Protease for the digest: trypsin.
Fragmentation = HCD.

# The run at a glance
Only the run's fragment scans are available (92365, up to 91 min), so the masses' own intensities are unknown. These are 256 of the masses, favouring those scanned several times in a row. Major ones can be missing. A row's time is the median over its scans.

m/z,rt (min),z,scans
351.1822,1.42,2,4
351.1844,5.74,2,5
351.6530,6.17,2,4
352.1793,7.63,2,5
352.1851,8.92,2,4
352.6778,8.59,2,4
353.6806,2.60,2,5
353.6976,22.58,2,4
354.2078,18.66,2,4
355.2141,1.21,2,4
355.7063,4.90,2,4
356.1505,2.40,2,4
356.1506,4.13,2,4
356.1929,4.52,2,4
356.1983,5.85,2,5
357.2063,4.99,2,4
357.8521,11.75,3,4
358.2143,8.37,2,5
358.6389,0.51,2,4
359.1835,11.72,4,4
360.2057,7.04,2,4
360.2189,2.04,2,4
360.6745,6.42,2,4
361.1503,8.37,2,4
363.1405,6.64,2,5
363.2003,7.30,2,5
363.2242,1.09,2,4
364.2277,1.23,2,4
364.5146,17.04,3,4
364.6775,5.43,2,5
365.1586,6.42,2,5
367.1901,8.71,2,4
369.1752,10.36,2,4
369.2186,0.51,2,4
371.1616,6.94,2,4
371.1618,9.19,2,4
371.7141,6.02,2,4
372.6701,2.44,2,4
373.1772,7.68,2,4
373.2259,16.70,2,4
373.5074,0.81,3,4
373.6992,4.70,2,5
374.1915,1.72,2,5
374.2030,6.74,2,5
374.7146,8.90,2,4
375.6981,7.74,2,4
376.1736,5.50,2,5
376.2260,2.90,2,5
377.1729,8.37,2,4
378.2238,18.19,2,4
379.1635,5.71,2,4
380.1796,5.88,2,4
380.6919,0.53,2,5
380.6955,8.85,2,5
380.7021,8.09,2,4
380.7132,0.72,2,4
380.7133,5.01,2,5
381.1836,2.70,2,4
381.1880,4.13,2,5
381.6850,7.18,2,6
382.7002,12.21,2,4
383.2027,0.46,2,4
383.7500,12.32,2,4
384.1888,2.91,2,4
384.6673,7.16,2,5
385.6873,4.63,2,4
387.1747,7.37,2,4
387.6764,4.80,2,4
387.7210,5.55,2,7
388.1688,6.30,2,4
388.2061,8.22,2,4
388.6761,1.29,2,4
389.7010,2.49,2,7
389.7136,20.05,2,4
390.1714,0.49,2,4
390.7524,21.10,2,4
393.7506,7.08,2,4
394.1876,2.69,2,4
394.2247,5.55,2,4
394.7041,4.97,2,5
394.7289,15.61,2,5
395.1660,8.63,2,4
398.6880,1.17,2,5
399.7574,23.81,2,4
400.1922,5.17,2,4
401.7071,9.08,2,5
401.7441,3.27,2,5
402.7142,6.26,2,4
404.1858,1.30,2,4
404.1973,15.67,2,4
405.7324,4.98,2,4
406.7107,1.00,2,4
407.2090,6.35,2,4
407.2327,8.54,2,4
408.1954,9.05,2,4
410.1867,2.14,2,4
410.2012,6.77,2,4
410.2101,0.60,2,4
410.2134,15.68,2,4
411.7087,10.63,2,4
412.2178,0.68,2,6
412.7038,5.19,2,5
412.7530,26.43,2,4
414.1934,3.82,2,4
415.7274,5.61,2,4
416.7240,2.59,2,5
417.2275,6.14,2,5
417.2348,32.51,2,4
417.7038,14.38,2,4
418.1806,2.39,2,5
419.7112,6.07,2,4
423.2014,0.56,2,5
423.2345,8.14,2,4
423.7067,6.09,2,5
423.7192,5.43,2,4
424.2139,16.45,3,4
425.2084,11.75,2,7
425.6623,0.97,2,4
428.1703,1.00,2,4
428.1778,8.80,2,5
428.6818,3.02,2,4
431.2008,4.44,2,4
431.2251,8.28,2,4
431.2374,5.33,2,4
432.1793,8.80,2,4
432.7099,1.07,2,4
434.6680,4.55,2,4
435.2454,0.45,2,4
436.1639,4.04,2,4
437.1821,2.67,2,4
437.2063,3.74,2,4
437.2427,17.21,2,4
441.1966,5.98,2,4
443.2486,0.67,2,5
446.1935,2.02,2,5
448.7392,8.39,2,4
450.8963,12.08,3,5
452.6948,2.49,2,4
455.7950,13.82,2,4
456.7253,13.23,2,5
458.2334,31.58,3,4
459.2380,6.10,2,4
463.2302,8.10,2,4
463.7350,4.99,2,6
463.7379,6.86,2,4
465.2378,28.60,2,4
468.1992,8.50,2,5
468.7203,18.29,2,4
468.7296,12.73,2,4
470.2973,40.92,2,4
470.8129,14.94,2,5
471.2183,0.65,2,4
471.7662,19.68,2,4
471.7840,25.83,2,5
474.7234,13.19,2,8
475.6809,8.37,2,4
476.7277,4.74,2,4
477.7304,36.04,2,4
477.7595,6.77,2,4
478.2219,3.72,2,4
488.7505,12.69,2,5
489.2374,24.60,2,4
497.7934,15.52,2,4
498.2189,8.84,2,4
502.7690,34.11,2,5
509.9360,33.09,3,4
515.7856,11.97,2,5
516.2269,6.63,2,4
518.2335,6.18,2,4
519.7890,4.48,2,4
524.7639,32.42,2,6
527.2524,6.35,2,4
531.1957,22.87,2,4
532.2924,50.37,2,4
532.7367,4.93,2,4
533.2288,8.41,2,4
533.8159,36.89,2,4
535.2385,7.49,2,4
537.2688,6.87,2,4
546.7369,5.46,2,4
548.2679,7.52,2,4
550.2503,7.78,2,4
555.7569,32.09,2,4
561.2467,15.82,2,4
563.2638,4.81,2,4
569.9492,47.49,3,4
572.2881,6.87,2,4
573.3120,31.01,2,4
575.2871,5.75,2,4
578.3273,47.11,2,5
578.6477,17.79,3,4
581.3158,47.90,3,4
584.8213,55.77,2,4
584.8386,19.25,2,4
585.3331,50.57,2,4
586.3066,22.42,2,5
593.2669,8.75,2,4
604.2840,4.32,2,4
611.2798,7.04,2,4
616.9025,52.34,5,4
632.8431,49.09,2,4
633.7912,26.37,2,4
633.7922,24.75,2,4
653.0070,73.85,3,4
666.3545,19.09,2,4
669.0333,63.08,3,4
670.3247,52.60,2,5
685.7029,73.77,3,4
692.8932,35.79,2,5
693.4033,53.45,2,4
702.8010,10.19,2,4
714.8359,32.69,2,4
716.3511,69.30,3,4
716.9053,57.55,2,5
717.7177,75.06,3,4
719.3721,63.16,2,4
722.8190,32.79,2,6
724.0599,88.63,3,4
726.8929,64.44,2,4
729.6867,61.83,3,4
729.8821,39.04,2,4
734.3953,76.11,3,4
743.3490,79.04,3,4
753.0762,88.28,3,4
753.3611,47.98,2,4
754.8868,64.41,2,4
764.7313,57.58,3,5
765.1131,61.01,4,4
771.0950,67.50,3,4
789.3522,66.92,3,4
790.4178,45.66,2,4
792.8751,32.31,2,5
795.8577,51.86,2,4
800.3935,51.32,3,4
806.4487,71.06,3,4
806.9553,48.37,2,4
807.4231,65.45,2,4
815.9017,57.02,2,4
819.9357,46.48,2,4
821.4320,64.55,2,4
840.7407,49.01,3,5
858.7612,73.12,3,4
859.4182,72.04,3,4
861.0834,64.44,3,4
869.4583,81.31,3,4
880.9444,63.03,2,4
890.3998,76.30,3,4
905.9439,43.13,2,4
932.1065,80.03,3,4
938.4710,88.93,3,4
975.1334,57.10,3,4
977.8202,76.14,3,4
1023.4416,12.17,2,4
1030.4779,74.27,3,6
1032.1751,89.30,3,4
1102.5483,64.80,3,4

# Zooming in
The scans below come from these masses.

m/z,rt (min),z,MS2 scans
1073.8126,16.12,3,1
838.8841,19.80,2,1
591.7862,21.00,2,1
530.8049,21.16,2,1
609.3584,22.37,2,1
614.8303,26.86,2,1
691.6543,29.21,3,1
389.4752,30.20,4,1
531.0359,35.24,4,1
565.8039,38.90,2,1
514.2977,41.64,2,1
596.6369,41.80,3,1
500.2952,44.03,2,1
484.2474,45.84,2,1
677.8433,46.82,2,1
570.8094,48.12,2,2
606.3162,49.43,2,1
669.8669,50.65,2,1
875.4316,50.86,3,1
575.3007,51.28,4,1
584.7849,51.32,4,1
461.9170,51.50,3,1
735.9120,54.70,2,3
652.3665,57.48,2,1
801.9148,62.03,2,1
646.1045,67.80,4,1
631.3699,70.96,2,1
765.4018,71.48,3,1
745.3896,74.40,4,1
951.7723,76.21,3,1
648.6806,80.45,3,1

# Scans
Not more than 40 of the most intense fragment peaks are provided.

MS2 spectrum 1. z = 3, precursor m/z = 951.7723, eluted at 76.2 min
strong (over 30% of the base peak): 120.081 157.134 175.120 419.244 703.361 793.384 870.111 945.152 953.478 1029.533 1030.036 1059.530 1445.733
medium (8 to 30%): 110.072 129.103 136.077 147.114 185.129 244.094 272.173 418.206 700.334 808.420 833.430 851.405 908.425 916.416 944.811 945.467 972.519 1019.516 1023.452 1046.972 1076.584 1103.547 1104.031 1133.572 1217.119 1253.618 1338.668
Annotation:
175.120  y1
272.173  y2
419.244  y3
833.430  y6
1059.530  y8
1253.618  y10
916.416  y15^2
1046.972  y17^2
185.129  b2
157.134  a2
244.094  internal GGE
110.072  imm. H
120.081  imm. F
136.077  imm. Y
First choice: ALGGEGYLNFMGNEFGHPEWIDFPR 90%

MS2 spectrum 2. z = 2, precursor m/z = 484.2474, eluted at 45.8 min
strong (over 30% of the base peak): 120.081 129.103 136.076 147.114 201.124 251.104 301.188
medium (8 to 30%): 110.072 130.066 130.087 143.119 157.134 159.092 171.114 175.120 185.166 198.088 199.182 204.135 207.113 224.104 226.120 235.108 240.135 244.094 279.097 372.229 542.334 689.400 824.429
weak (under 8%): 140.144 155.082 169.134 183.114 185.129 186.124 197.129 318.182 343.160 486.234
Annotation:
147.114  y1
204.135  y2
301.188  y3
372.229  y4
542.334  y6
689.400  y7
279.097  b2
129.103  y1-H2O
130.087  y1-NH3
186.124  y2-H2O
251.104  a2
143.119  internal GL-CO
155.082  internal PG
157.134  internal LA-CO
171.114  internal GL
185.129  internal LA
226.120  internal APG
318.182  internal FGL
120.081  imm. F
136.076  imm. Y
First choice: DYFGLAPGK 95%

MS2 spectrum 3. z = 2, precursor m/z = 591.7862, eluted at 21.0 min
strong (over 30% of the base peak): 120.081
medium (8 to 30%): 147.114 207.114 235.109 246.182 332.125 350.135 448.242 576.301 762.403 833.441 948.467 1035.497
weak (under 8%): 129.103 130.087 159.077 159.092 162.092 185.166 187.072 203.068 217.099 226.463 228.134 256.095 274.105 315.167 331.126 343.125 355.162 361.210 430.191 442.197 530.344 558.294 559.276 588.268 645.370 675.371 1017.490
Annotation:
147.114  y1
246.182  y2
675.371  y6
762.403  y7
948.467  y9
235.109  b2
129.103  y1-H2O
130.087  y1-NH3
217.099  b2-H2O
207.114  a2
256.095  internal GES-H2O
274.105  internal GES
First choice: YAGESTDVNVK 90%

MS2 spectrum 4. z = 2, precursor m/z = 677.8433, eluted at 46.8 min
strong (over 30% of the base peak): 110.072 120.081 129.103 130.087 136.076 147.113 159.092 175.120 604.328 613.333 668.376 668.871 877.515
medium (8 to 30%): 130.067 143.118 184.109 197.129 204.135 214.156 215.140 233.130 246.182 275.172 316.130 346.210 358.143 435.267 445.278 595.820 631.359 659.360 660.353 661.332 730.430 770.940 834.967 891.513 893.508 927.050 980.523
Annotation:
147.113  y1
204.135  y2
275.172  y3
346.210  y4
445.278  y5
631.359  y6
730.430  y7
980.523  y9
129.103  y1-H2O
130.087  y1-NH3
358.143  b3-NH3
184.109  a2
136.076  imm. Y
159.092  imm. W
First choice: NPYSYVWVAAGK 99%

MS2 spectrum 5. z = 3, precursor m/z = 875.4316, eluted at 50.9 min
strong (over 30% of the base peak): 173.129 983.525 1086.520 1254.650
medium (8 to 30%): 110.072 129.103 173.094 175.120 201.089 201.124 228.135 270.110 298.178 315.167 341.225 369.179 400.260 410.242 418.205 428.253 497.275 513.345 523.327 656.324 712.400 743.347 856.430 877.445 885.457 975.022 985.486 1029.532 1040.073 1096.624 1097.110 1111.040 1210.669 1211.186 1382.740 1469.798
Annotation:
175.120  y1
656.324  y5
743.347  y6
856.430  y7
985.486  y8
1086.520  y9
201.089  b2
1111.040  y19-NH3^2
270.110  b3-H2O
369.179  b4-H2O
173.094  a2
315.167  internal SVQ
428.253  internal QLVS
110.072  imm. H
First choice: EASVQQLVSHMNTITELSEQHSR 90%

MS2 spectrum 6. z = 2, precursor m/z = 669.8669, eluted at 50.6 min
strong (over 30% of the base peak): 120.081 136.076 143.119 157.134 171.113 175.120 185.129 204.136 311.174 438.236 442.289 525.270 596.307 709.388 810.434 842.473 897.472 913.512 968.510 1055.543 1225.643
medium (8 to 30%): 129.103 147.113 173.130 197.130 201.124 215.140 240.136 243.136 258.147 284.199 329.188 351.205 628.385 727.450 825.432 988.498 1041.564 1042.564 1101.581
Annotation:
147.113  y1
204.136  y2
351.205  y3
438.236  y4
525.270  y5
596.307  y6
709.388  y7
810.434  y8
897.472  y9
968.510  y10
1055.543  y11
1225.643  y13
171.113  b2
284.199  b3
129.103  y1-H2O
143.119  a2
157.134  internal IA-CO
173.130  internal LS-CO
185.129  internal IA
197.130  internal TI-H2O
201.124  internal LS
215.140  internal TI
240.136  internal GLS-H2O
258.147  internal GLS
120.081  imm. F
First choice: IGLSASTIASSFGK 99%

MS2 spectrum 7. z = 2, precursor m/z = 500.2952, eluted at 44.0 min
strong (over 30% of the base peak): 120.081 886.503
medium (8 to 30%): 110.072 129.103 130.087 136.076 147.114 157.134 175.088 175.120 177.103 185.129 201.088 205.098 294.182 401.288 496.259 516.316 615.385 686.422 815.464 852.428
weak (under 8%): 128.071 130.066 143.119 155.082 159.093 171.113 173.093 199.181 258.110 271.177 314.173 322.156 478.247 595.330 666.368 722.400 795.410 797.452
Annotation:
175.120  y1
401.288  y3
516.316  y4
615.385  y5
686.422  y6
815.464  y7
886.503  y8
185.129  b2
314.173  b3
271.177  y2-NH3
797.452  y7-H2O
157.134  a2
First choice: IAEAVDLLR 99%

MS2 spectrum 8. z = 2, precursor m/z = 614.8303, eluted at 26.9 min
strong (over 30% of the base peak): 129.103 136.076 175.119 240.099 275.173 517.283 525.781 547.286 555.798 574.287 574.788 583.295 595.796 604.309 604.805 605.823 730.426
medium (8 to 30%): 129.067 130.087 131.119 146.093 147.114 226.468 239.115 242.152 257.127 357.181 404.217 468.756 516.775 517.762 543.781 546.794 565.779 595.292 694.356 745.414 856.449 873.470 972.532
Annotation:
147.114  y1
275.173  y3
404.217  y4
745.414  y7
873.470  y8
972.532  y9
257.127  b2
129.103  y1-H2O
130.087  y1-NH3
856.449  y8-NH3
239.115  b2-H2O
240.099  b2-NH3
595.292  b5-H2O
694.356  b6-H2O
605.823  p-H2O^2
357.181  internal VQE
First choice: QQVQEVLEGAK 99%

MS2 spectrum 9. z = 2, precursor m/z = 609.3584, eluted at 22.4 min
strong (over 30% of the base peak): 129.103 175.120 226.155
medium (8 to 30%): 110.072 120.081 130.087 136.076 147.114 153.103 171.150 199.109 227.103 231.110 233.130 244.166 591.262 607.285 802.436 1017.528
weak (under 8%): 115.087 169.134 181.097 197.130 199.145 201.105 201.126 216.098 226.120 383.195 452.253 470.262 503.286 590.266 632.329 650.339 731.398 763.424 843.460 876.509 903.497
Annotation:
147.114  y1
650.339  y6
763.424  y7
876.509  y8
129.103  y1-H2O
130.087  y1-NH3
632.329  y6-H2O
226.120  b2-NH3
First choice: KNVIITISSDK 90%

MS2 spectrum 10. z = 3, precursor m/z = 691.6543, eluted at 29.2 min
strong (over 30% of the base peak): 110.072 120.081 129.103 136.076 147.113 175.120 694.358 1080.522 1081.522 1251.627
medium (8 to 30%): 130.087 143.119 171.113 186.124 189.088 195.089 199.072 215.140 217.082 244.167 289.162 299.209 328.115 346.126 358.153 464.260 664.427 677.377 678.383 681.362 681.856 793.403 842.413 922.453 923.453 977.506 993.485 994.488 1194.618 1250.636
Annotation:
147.113  y1
977.506  y8
217.082  b2
346.126  b3
129.103  y1-H2O
130.087  y1-NH3
199.072  b2-H2O
328.115  b3-H2O
189.088  a2
110.072  imm. H
136.076  imm. Y
First choice: DTEIAMGSYQPHHTWATK 60%

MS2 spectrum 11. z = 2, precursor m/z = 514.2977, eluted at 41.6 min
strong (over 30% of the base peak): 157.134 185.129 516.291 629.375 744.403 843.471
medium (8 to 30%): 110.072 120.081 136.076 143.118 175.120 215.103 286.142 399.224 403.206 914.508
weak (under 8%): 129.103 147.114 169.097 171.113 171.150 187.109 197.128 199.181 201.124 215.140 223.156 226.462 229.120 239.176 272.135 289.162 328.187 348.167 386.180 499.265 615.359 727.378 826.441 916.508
Annotation:
175.120  y1
289.162  y2
403.206  y3
516.291  y4
629.375  y5
744.403  y6
843.471  y7
914.508  y8
185.129  b2
399.224  b4
272.135  y2-NH3
386.180  y3-NH3
499.265  y4-NH3
727.378  y6-NH3
826.441  y7-NH3
157.134  a2
143.118  internal AV-CO
171.113  internal AV
187.109  internal VD-CO
201.124  internal DI-CO
215.103  internal VD
229.120  internal DI
286.142  internal AVD
328.187  internal VDI
First choice: LAVDILNNR 99%

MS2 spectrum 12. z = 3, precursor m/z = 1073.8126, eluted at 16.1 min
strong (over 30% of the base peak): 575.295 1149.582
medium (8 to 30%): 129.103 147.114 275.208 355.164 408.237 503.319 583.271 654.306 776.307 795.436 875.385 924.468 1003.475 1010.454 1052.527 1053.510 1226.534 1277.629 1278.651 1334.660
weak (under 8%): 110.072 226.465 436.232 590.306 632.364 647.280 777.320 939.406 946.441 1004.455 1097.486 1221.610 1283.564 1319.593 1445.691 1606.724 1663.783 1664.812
Annotation: nothing assigned
First choice: no peptide assigned

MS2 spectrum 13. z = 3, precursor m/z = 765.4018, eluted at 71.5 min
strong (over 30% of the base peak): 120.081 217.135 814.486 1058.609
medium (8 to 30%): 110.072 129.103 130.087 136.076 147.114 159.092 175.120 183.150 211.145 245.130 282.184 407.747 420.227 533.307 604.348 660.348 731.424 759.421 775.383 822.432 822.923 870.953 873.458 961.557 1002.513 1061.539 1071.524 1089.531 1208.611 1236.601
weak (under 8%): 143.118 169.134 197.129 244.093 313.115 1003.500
Annotation:
147.114  y1
420.227  y3
533.307  y4
604.348  y5
814.486  y7
407.747  y7^2
961.557  y8
1058.609  y9
660.348  b5
759.421  b6
873.458  b7
1002.513  b8
1089.531  b9
1236.601  b10
129.103  y1-H2O
130.087  y1-NH3
1071.524  b9-H2O
731.424  a6
1061.539  a9
1208.611  a10
183.150  internal PI-CO
211.145  internal PI
217.135  internal FP-CO
244.093  internal NE
245.130  internal FP
282.184  internal PIA
120.081  imm. F
159.092  imm. W
First choice: VREFQVNESFPFPIALSWK 99%

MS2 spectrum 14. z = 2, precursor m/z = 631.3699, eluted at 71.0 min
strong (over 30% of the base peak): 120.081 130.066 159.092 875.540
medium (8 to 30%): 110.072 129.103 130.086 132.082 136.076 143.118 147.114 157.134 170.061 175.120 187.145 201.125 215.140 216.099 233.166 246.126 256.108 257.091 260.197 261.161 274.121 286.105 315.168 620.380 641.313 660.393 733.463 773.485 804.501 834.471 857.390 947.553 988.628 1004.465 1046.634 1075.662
Annotation:
147.114  y1
260.197  y2
620.380  y5
733.463  y6
804.501  y7
875.540  y8
988.628  y9
1075.662  y10
274.121  b2
129.103  y1-H2O
130.086  y1-NH3
256.108  b2-H2O
246.126  a2
201.125  internal SI
120.081  imm. F
159.092  imm. W
First choice: WSIAAINFVLK 99%

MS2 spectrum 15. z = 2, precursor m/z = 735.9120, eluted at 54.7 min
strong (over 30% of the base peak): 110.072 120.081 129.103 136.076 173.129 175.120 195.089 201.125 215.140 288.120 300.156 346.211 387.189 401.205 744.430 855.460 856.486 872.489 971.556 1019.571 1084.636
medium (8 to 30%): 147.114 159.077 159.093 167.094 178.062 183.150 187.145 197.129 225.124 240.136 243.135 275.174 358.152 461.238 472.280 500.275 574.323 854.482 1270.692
Annotation:
147.114  y1
275.174  y3
346.211  y4
461.238  y5
574.323  y6
744.430  y8
872.489  y9
971.556  y10
1084.636  y11
201.125  b2
387.189  b4
500.275  b5
129.103  y1-H2O
854.482  y9-H2O
855.460  y9-NH3
240.136  b3-H2O
173.129  a2
472.280  a5
159.077  internal TG
215.140  internal EL-CO
225.124  internal EL-H2O
243.135  internal EL
288.120  internal TGE
300.156  internal GEL
401.205  internal TGEL
First choice: VTGELVQGILDAGAK 99%

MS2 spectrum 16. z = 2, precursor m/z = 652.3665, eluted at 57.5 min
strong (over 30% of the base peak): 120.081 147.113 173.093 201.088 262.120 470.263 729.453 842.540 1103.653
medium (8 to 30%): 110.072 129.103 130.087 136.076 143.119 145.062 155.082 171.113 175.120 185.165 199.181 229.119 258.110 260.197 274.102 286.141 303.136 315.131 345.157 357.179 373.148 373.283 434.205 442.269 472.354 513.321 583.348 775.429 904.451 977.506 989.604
Annotation:
147.113  y1
260.197  y2
373.283  y3
472.354  y4
729.453  y7
842.540  y8
989.604  y9
1103.653  y11
201.088  b2
258.110  b3
315.131  b4
129.103  y1-H2O
130.087  y1-NH3
173.093  a2
143.119  internal LG-CO
171.113  internal LG
229.119  internal EV
262.120  internal GGF
357.179  internal GAEV
120.081  imm. F
First choice: AEGGFLGAEVILK 99%

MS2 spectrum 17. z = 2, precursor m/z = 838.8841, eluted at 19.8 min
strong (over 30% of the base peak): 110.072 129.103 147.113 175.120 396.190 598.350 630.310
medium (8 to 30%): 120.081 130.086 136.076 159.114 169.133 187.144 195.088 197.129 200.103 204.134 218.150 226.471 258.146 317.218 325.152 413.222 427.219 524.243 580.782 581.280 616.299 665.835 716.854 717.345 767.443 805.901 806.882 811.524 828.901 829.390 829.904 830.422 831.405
Annotation:
147.113  y1
630.310  y5
717.345  y6
830.422  y7
129.103  y1-H2O
130.086  y1-NH3
258.146  y2-H2O
159.114  a2
427.219  internal ELSP
First choice: SVNTNDSELSPQEEK 90%

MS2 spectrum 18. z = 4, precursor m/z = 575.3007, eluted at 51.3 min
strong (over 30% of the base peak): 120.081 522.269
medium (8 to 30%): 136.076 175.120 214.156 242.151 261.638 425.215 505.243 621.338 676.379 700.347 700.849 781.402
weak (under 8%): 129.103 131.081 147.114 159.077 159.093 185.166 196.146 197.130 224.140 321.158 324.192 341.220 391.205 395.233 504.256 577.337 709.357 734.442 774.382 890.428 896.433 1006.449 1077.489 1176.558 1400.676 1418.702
Annotation:
175.120  y1
425.215  y3
522.269  y4
261.638  y4^2
621.338  y5
242.151  b2
341.220  b3
709.357  b14^2
321.158  y2-NH3
504.256  y4-H2O
505.243  y4-NH3
224.140  b2-H2O
324.192  b3-NH3
395.233  b4-NH3
1400.676  b14-NH3
700.347  b14-H2O^2
774.382  b15-NH3^2
214.156  a2
131.081  internal AS-CO
159.077  internal AS
197.130  internal VP
120.081  imm. F
136.076  imm. Y
700.849  b14-H2O^2+i
First choice: QLVASGKPESFSGEFLVPSYR 90%

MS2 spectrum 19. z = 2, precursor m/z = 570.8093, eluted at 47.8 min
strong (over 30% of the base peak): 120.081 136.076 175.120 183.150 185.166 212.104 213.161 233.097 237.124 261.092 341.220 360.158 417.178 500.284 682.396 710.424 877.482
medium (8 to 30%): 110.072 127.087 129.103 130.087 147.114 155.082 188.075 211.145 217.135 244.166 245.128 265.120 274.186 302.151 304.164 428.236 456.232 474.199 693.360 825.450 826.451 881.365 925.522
Annotation:
147.114  y1
244.166  y2
341.220  y3
682.396  y6
261.092  b2
360.158  b3
129.103  y1-H2O
130.087  y1-NH3
233.097  a2
120.081  imm. F
First choice: MEVVPPFPPK 99%

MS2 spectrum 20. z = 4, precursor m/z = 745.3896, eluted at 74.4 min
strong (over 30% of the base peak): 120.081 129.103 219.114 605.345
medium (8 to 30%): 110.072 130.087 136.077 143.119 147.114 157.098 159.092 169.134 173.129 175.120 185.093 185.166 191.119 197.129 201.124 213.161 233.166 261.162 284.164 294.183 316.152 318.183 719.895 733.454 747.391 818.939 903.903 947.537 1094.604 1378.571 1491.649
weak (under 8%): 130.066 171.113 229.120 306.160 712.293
Annotation:
175.120  y1
605.345  y5
947.537  y8
1094.604  y9
185.093  b2
284.164  b3
157.098  a2
318.183  internal FIG
110.072  imm. H
120.081  imm. F
First choice: SPVIFIGTGEHIDEFEIFDVKPFVSR 60%

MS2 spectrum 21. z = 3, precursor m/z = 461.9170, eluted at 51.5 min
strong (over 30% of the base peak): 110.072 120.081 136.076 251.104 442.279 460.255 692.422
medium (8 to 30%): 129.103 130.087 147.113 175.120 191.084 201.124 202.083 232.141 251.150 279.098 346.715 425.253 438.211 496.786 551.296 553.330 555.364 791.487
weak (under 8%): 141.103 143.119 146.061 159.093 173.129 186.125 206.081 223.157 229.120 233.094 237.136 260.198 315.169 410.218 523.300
Annotation:
175.120  y1
442.279  y4
555.364  y5
692.422  y6
346.715  y6^2
791.487  y7
496.786  y9^2
553.330  y10^2
279.098  b2
425.253  y4-NH3
251.104  a2
173.129  internal IS-CO
201.124  internal IS
202.083  internal SN
223.157  internal HI-CO
237.136  internal VH
251.150  internal HI
315.169  internal ISN
438.211  internal SNVH
110.072  imm. H
136.076  imm. Y
First choice: DYISNVHIPGLR 99%

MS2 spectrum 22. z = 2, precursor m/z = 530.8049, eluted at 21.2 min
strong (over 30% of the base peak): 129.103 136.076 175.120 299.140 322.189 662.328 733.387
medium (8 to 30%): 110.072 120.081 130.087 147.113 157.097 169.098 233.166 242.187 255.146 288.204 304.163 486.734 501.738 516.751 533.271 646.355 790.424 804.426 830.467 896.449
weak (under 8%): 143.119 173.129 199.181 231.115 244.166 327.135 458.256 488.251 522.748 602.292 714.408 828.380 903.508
Annotation:
175.120  y1
322.189  y2
662.328  y5
790.424  y6
903.508  y7
157.097  b2
129.103  a2
242.187  a3
120.081  imm. F
First choice: GVLKPQDFR as its M+1 isotope 98%

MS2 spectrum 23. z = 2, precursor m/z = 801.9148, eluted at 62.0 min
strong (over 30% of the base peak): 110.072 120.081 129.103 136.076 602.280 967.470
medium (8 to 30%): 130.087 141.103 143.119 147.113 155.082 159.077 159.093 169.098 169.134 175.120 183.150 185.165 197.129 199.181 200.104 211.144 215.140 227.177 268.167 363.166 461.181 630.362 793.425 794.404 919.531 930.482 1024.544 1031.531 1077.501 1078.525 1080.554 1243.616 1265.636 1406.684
Annotation:
147.113  y1
602.280  y6
197.129  b2
268.167  b3
129.103  y1-H2O
130.087  y1-NH3
169.134  a2
136.076  imm. Y
159.093  imm. W
First choice: VPAWATYVIPDADGK 90%

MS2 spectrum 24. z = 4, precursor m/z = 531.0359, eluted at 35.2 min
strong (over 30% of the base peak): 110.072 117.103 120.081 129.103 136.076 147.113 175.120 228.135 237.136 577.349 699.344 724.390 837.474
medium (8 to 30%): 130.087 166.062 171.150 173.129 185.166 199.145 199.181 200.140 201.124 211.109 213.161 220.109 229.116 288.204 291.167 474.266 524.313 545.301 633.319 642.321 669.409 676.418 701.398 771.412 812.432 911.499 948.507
Annotation: nothing assigned
First choice: no peptide assigned

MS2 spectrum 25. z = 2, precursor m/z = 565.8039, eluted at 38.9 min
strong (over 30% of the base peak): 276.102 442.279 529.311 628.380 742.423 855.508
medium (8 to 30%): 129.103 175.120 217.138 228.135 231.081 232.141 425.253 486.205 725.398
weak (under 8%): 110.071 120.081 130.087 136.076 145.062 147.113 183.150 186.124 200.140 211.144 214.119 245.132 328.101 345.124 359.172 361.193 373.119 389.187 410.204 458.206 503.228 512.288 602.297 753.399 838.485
Annotation:
175.120  y1
232.141  y2
442.279  y4
529.311  y5
628.380  y6
742.423  y7
855.508  y8
145.062  b2
276.102  b3
389.187  b4
503.228  b5
602.297  b6
425.253  y4-NH3
512.288  y5-NH3
725.398  y7-NH3
838.485  y8-NH3
486.205  b5-NH3
361.193  a4
183.150  internal PI-CO
186.124  internal NV-CO
200.140  internal LN-CO
211.144  internal PI
214.119  internal NV
217.138  internal ML-CO
228.135  internal LN
245.132  internal ML
First choice: SGMLNVSPIGR 90% / SGMINVSPIGR 10%

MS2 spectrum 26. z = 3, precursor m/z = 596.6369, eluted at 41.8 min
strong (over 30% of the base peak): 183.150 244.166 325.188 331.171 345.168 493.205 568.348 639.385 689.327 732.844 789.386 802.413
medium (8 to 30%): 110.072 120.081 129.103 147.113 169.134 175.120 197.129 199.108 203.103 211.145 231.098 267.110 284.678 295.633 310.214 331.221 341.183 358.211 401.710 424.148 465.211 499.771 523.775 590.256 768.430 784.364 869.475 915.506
Annotation:
175.120  y1
331.221  y2
915.506  y7
523.775  y8^2
689.327  y11^2
732.844  y12^2
789.386  y13^2
211.145  b2
183.150  a2
First choice: LPLSESDMQVELDRR 99%

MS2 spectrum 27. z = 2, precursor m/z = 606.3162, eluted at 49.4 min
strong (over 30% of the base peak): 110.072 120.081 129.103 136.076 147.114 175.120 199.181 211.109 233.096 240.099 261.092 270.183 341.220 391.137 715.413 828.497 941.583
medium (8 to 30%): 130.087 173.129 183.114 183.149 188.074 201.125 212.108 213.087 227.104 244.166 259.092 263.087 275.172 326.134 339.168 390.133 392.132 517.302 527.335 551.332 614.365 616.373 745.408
Relative to scan 8, this peptide measures about 17.03 Da lighter. Shared peaks include scan 8's y1, y3 and y7. Moved by the same mass: that scan's b2 to 240.099.
Annotation:
147.114  y1
275.172  y3
517.302  y5
616.373  y6
745.408  y7
240.099  b2
339.168  b3
129.103  y1-H2O
130.087  y1-NH3
201.125  y2-NH3
First choice: [Gln->pyro-Glu]-QQVQEVLEGAK 99%

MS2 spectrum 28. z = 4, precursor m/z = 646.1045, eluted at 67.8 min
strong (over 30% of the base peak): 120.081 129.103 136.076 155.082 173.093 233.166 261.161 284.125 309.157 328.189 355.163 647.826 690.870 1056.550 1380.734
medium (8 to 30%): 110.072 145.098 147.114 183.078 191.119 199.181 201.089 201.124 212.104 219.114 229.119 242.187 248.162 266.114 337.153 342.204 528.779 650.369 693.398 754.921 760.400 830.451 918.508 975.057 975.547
Annotation:
147.114  y1
248.162  y2
693.398  y6
830.451  y7
1056.550  y9
528.779  y9^2
1380.734  y12
690.870  y12^2
754.921  y13^2
918.508  y16^2
975.057  y17^2
650.369  y17^3
201.089  b2
129.103  y1-H2O
183.078  b2-H2O
284.125  b3-H2O
355.163  b4-H2O
173.093  a2
191.119  internal AF-CO
201.124  internal LD-CO
212.104  internal PN
219.114  internal AF
229.119  internal LD
233.166  internal FL-CO
242.187  internal LK
261.161  internal FL
328.189  internal LDV
342.204  internal LLD
110.072  imm. H
120.081  imm. F
First choice: EATAFLLDVLKPNLPEHGFLQTK 90%

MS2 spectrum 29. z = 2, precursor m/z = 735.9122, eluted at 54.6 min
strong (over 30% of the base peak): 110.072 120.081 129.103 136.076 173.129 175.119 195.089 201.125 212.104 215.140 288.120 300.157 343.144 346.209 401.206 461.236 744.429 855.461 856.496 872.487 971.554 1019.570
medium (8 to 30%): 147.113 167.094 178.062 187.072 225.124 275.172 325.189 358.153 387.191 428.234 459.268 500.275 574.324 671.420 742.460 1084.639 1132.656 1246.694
Same precursor as scan 15 and at about the same time. Recurring here: that scan's y3, y4, y5, y6, y8, y9, y10 and y11.
Annotation:
147.113  y1
275.172  y3
346.209  y4
461.236  y5
574.324  y6
744.429  y8
872.487  y9
971.554  y10
1084.639  y11
201.125  b2
387.191  b4
500.275  b5
129.103  y1-H2O
855.461  y9-NH3
428.234  y9-NH3^2
173.129  a2
288.120  internal TGE
300.157  internal GEL
401.206  internal TGEL
First choice: VTGELVQGILDAGAK 99%

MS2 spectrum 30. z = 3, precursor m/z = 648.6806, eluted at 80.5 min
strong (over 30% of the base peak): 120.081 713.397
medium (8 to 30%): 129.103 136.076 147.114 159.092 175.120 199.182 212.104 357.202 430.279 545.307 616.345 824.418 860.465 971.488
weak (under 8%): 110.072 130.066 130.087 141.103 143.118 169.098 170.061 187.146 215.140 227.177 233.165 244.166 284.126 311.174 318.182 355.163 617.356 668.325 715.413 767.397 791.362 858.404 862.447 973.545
Annotation:
175.120  y1
430.279  y4
545.307  y5
616.345  y6
713.397  y7
357.202  y7^2
860.465  y8
973.545  y9
227.177  b2
668.325  b6
767.397  b7
824.418  b8
971.488  b9
199.182  a2
141.103  internal PA-CO
169.098  internal PA
212.104  internal PN
284.126  internal PAD
311.174  internal PNV
318.182  internal GFL
355.163  internal PADA
120.081  imm. F
First choice: LLDDPNVGFLFPADAIAR 99%

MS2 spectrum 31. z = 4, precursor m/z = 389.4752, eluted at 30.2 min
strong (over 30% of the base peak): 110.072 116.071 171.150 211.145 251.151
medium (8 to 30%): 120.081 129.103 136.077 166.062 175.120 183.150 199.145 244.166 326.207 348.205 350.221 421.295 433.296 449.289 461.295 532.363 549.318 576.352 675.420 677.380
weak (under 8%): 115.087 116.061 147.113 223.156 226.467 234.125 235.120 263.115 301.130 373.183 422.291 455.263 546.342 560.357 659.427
Annotation: nothing assigned
First choice: no reliable match

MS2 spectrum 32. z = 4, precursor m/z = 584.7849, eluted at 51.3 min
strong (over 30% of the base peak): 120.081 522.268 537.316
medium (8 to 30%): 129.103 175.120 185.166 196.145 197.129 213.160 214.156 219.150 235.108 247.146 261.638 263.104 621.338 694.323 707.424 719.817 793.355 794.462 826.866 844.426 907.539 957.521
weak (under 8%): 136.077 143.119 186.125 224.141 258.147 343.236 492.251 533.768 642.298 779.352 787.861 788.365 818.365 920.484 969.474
Annotation:
175.120  y1
522.268  y4
261.638  y4^2
621.338  y5
826.866  y14^2
642.298  y17^3
224.141  b2-H2O
719.817  b14-NH3^2
793.355  b15-NH3^2
214.156  a2
258.147  internal VAS
120.081  imm. F
136.077  imm. Y
First choice: QLVASGKPESFSGEFLVPSYR + a calcium ion in place of two protons (+37.947 Da) (site open) 40%

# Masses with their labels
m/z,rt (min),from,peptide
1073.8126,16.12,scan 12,unknown
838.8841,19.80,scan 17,SVNTNDSELSPQEEK
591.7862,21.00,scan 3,YAGESTDVNVK
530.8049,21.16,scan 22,GVLKPQDFR as its M+1 isotope
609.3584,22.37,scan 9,KNVIITISSDK
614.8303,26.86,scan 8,QQVQEVLEGAK
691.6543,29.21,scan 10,DTEIAMGSYQPHHTWATK (uncertain)
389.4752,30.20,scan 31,unknown
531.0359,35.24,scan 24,unknown
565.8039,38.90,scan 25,SGMLNVSPIGR
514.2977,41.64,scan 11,LAVDILNNR
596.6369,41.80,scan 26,LPLSESDMQVELDRR
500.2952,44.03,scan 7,IAEAVDLLR
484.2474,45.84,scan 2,DYFGLAPGK
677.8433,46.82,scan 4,NPYSYVWVAAGK
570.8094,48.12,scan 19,MEVVPPFPPK
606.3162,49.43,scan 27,[Gln->pyro-Glu]-QQVQEVLEGAK
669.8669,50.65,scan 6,IGLSASTIASSFGK
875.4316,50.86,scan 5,EASVQQLVSHMNTITELSEQHSR
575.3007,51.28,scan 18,QLVASGKPESFSGEFLVPSYR
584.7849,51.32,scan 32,QLVASGKPESFSGEFLVPSYR with a calcium ion in place of two protons (+37.947 Da) (unlocalised) (only a guess)
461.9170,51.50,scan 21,DYISNVHIPGLR
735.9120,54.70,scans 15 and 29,VTGELVQGILDAGAK
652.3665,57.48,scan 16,AEGGFLGAEVILK
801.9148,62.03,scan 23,VPAWATYVIPDADGK
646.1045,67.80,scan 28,EATAFLLDVLKPNLPEHGFLQTK
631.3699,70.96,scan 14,WSIAAINFVLK
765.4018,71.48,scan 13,VREFQVNESFPFPIALSWK
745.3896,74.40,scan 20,SPVIFIGTGEHIDEFEIFDVKPFVSR (uncertain)
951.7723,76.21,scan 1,ALGGEGYLNFMGNEFGHPEWIDFPR
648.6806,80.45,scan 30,LLDDPNVGFLFPADAIAR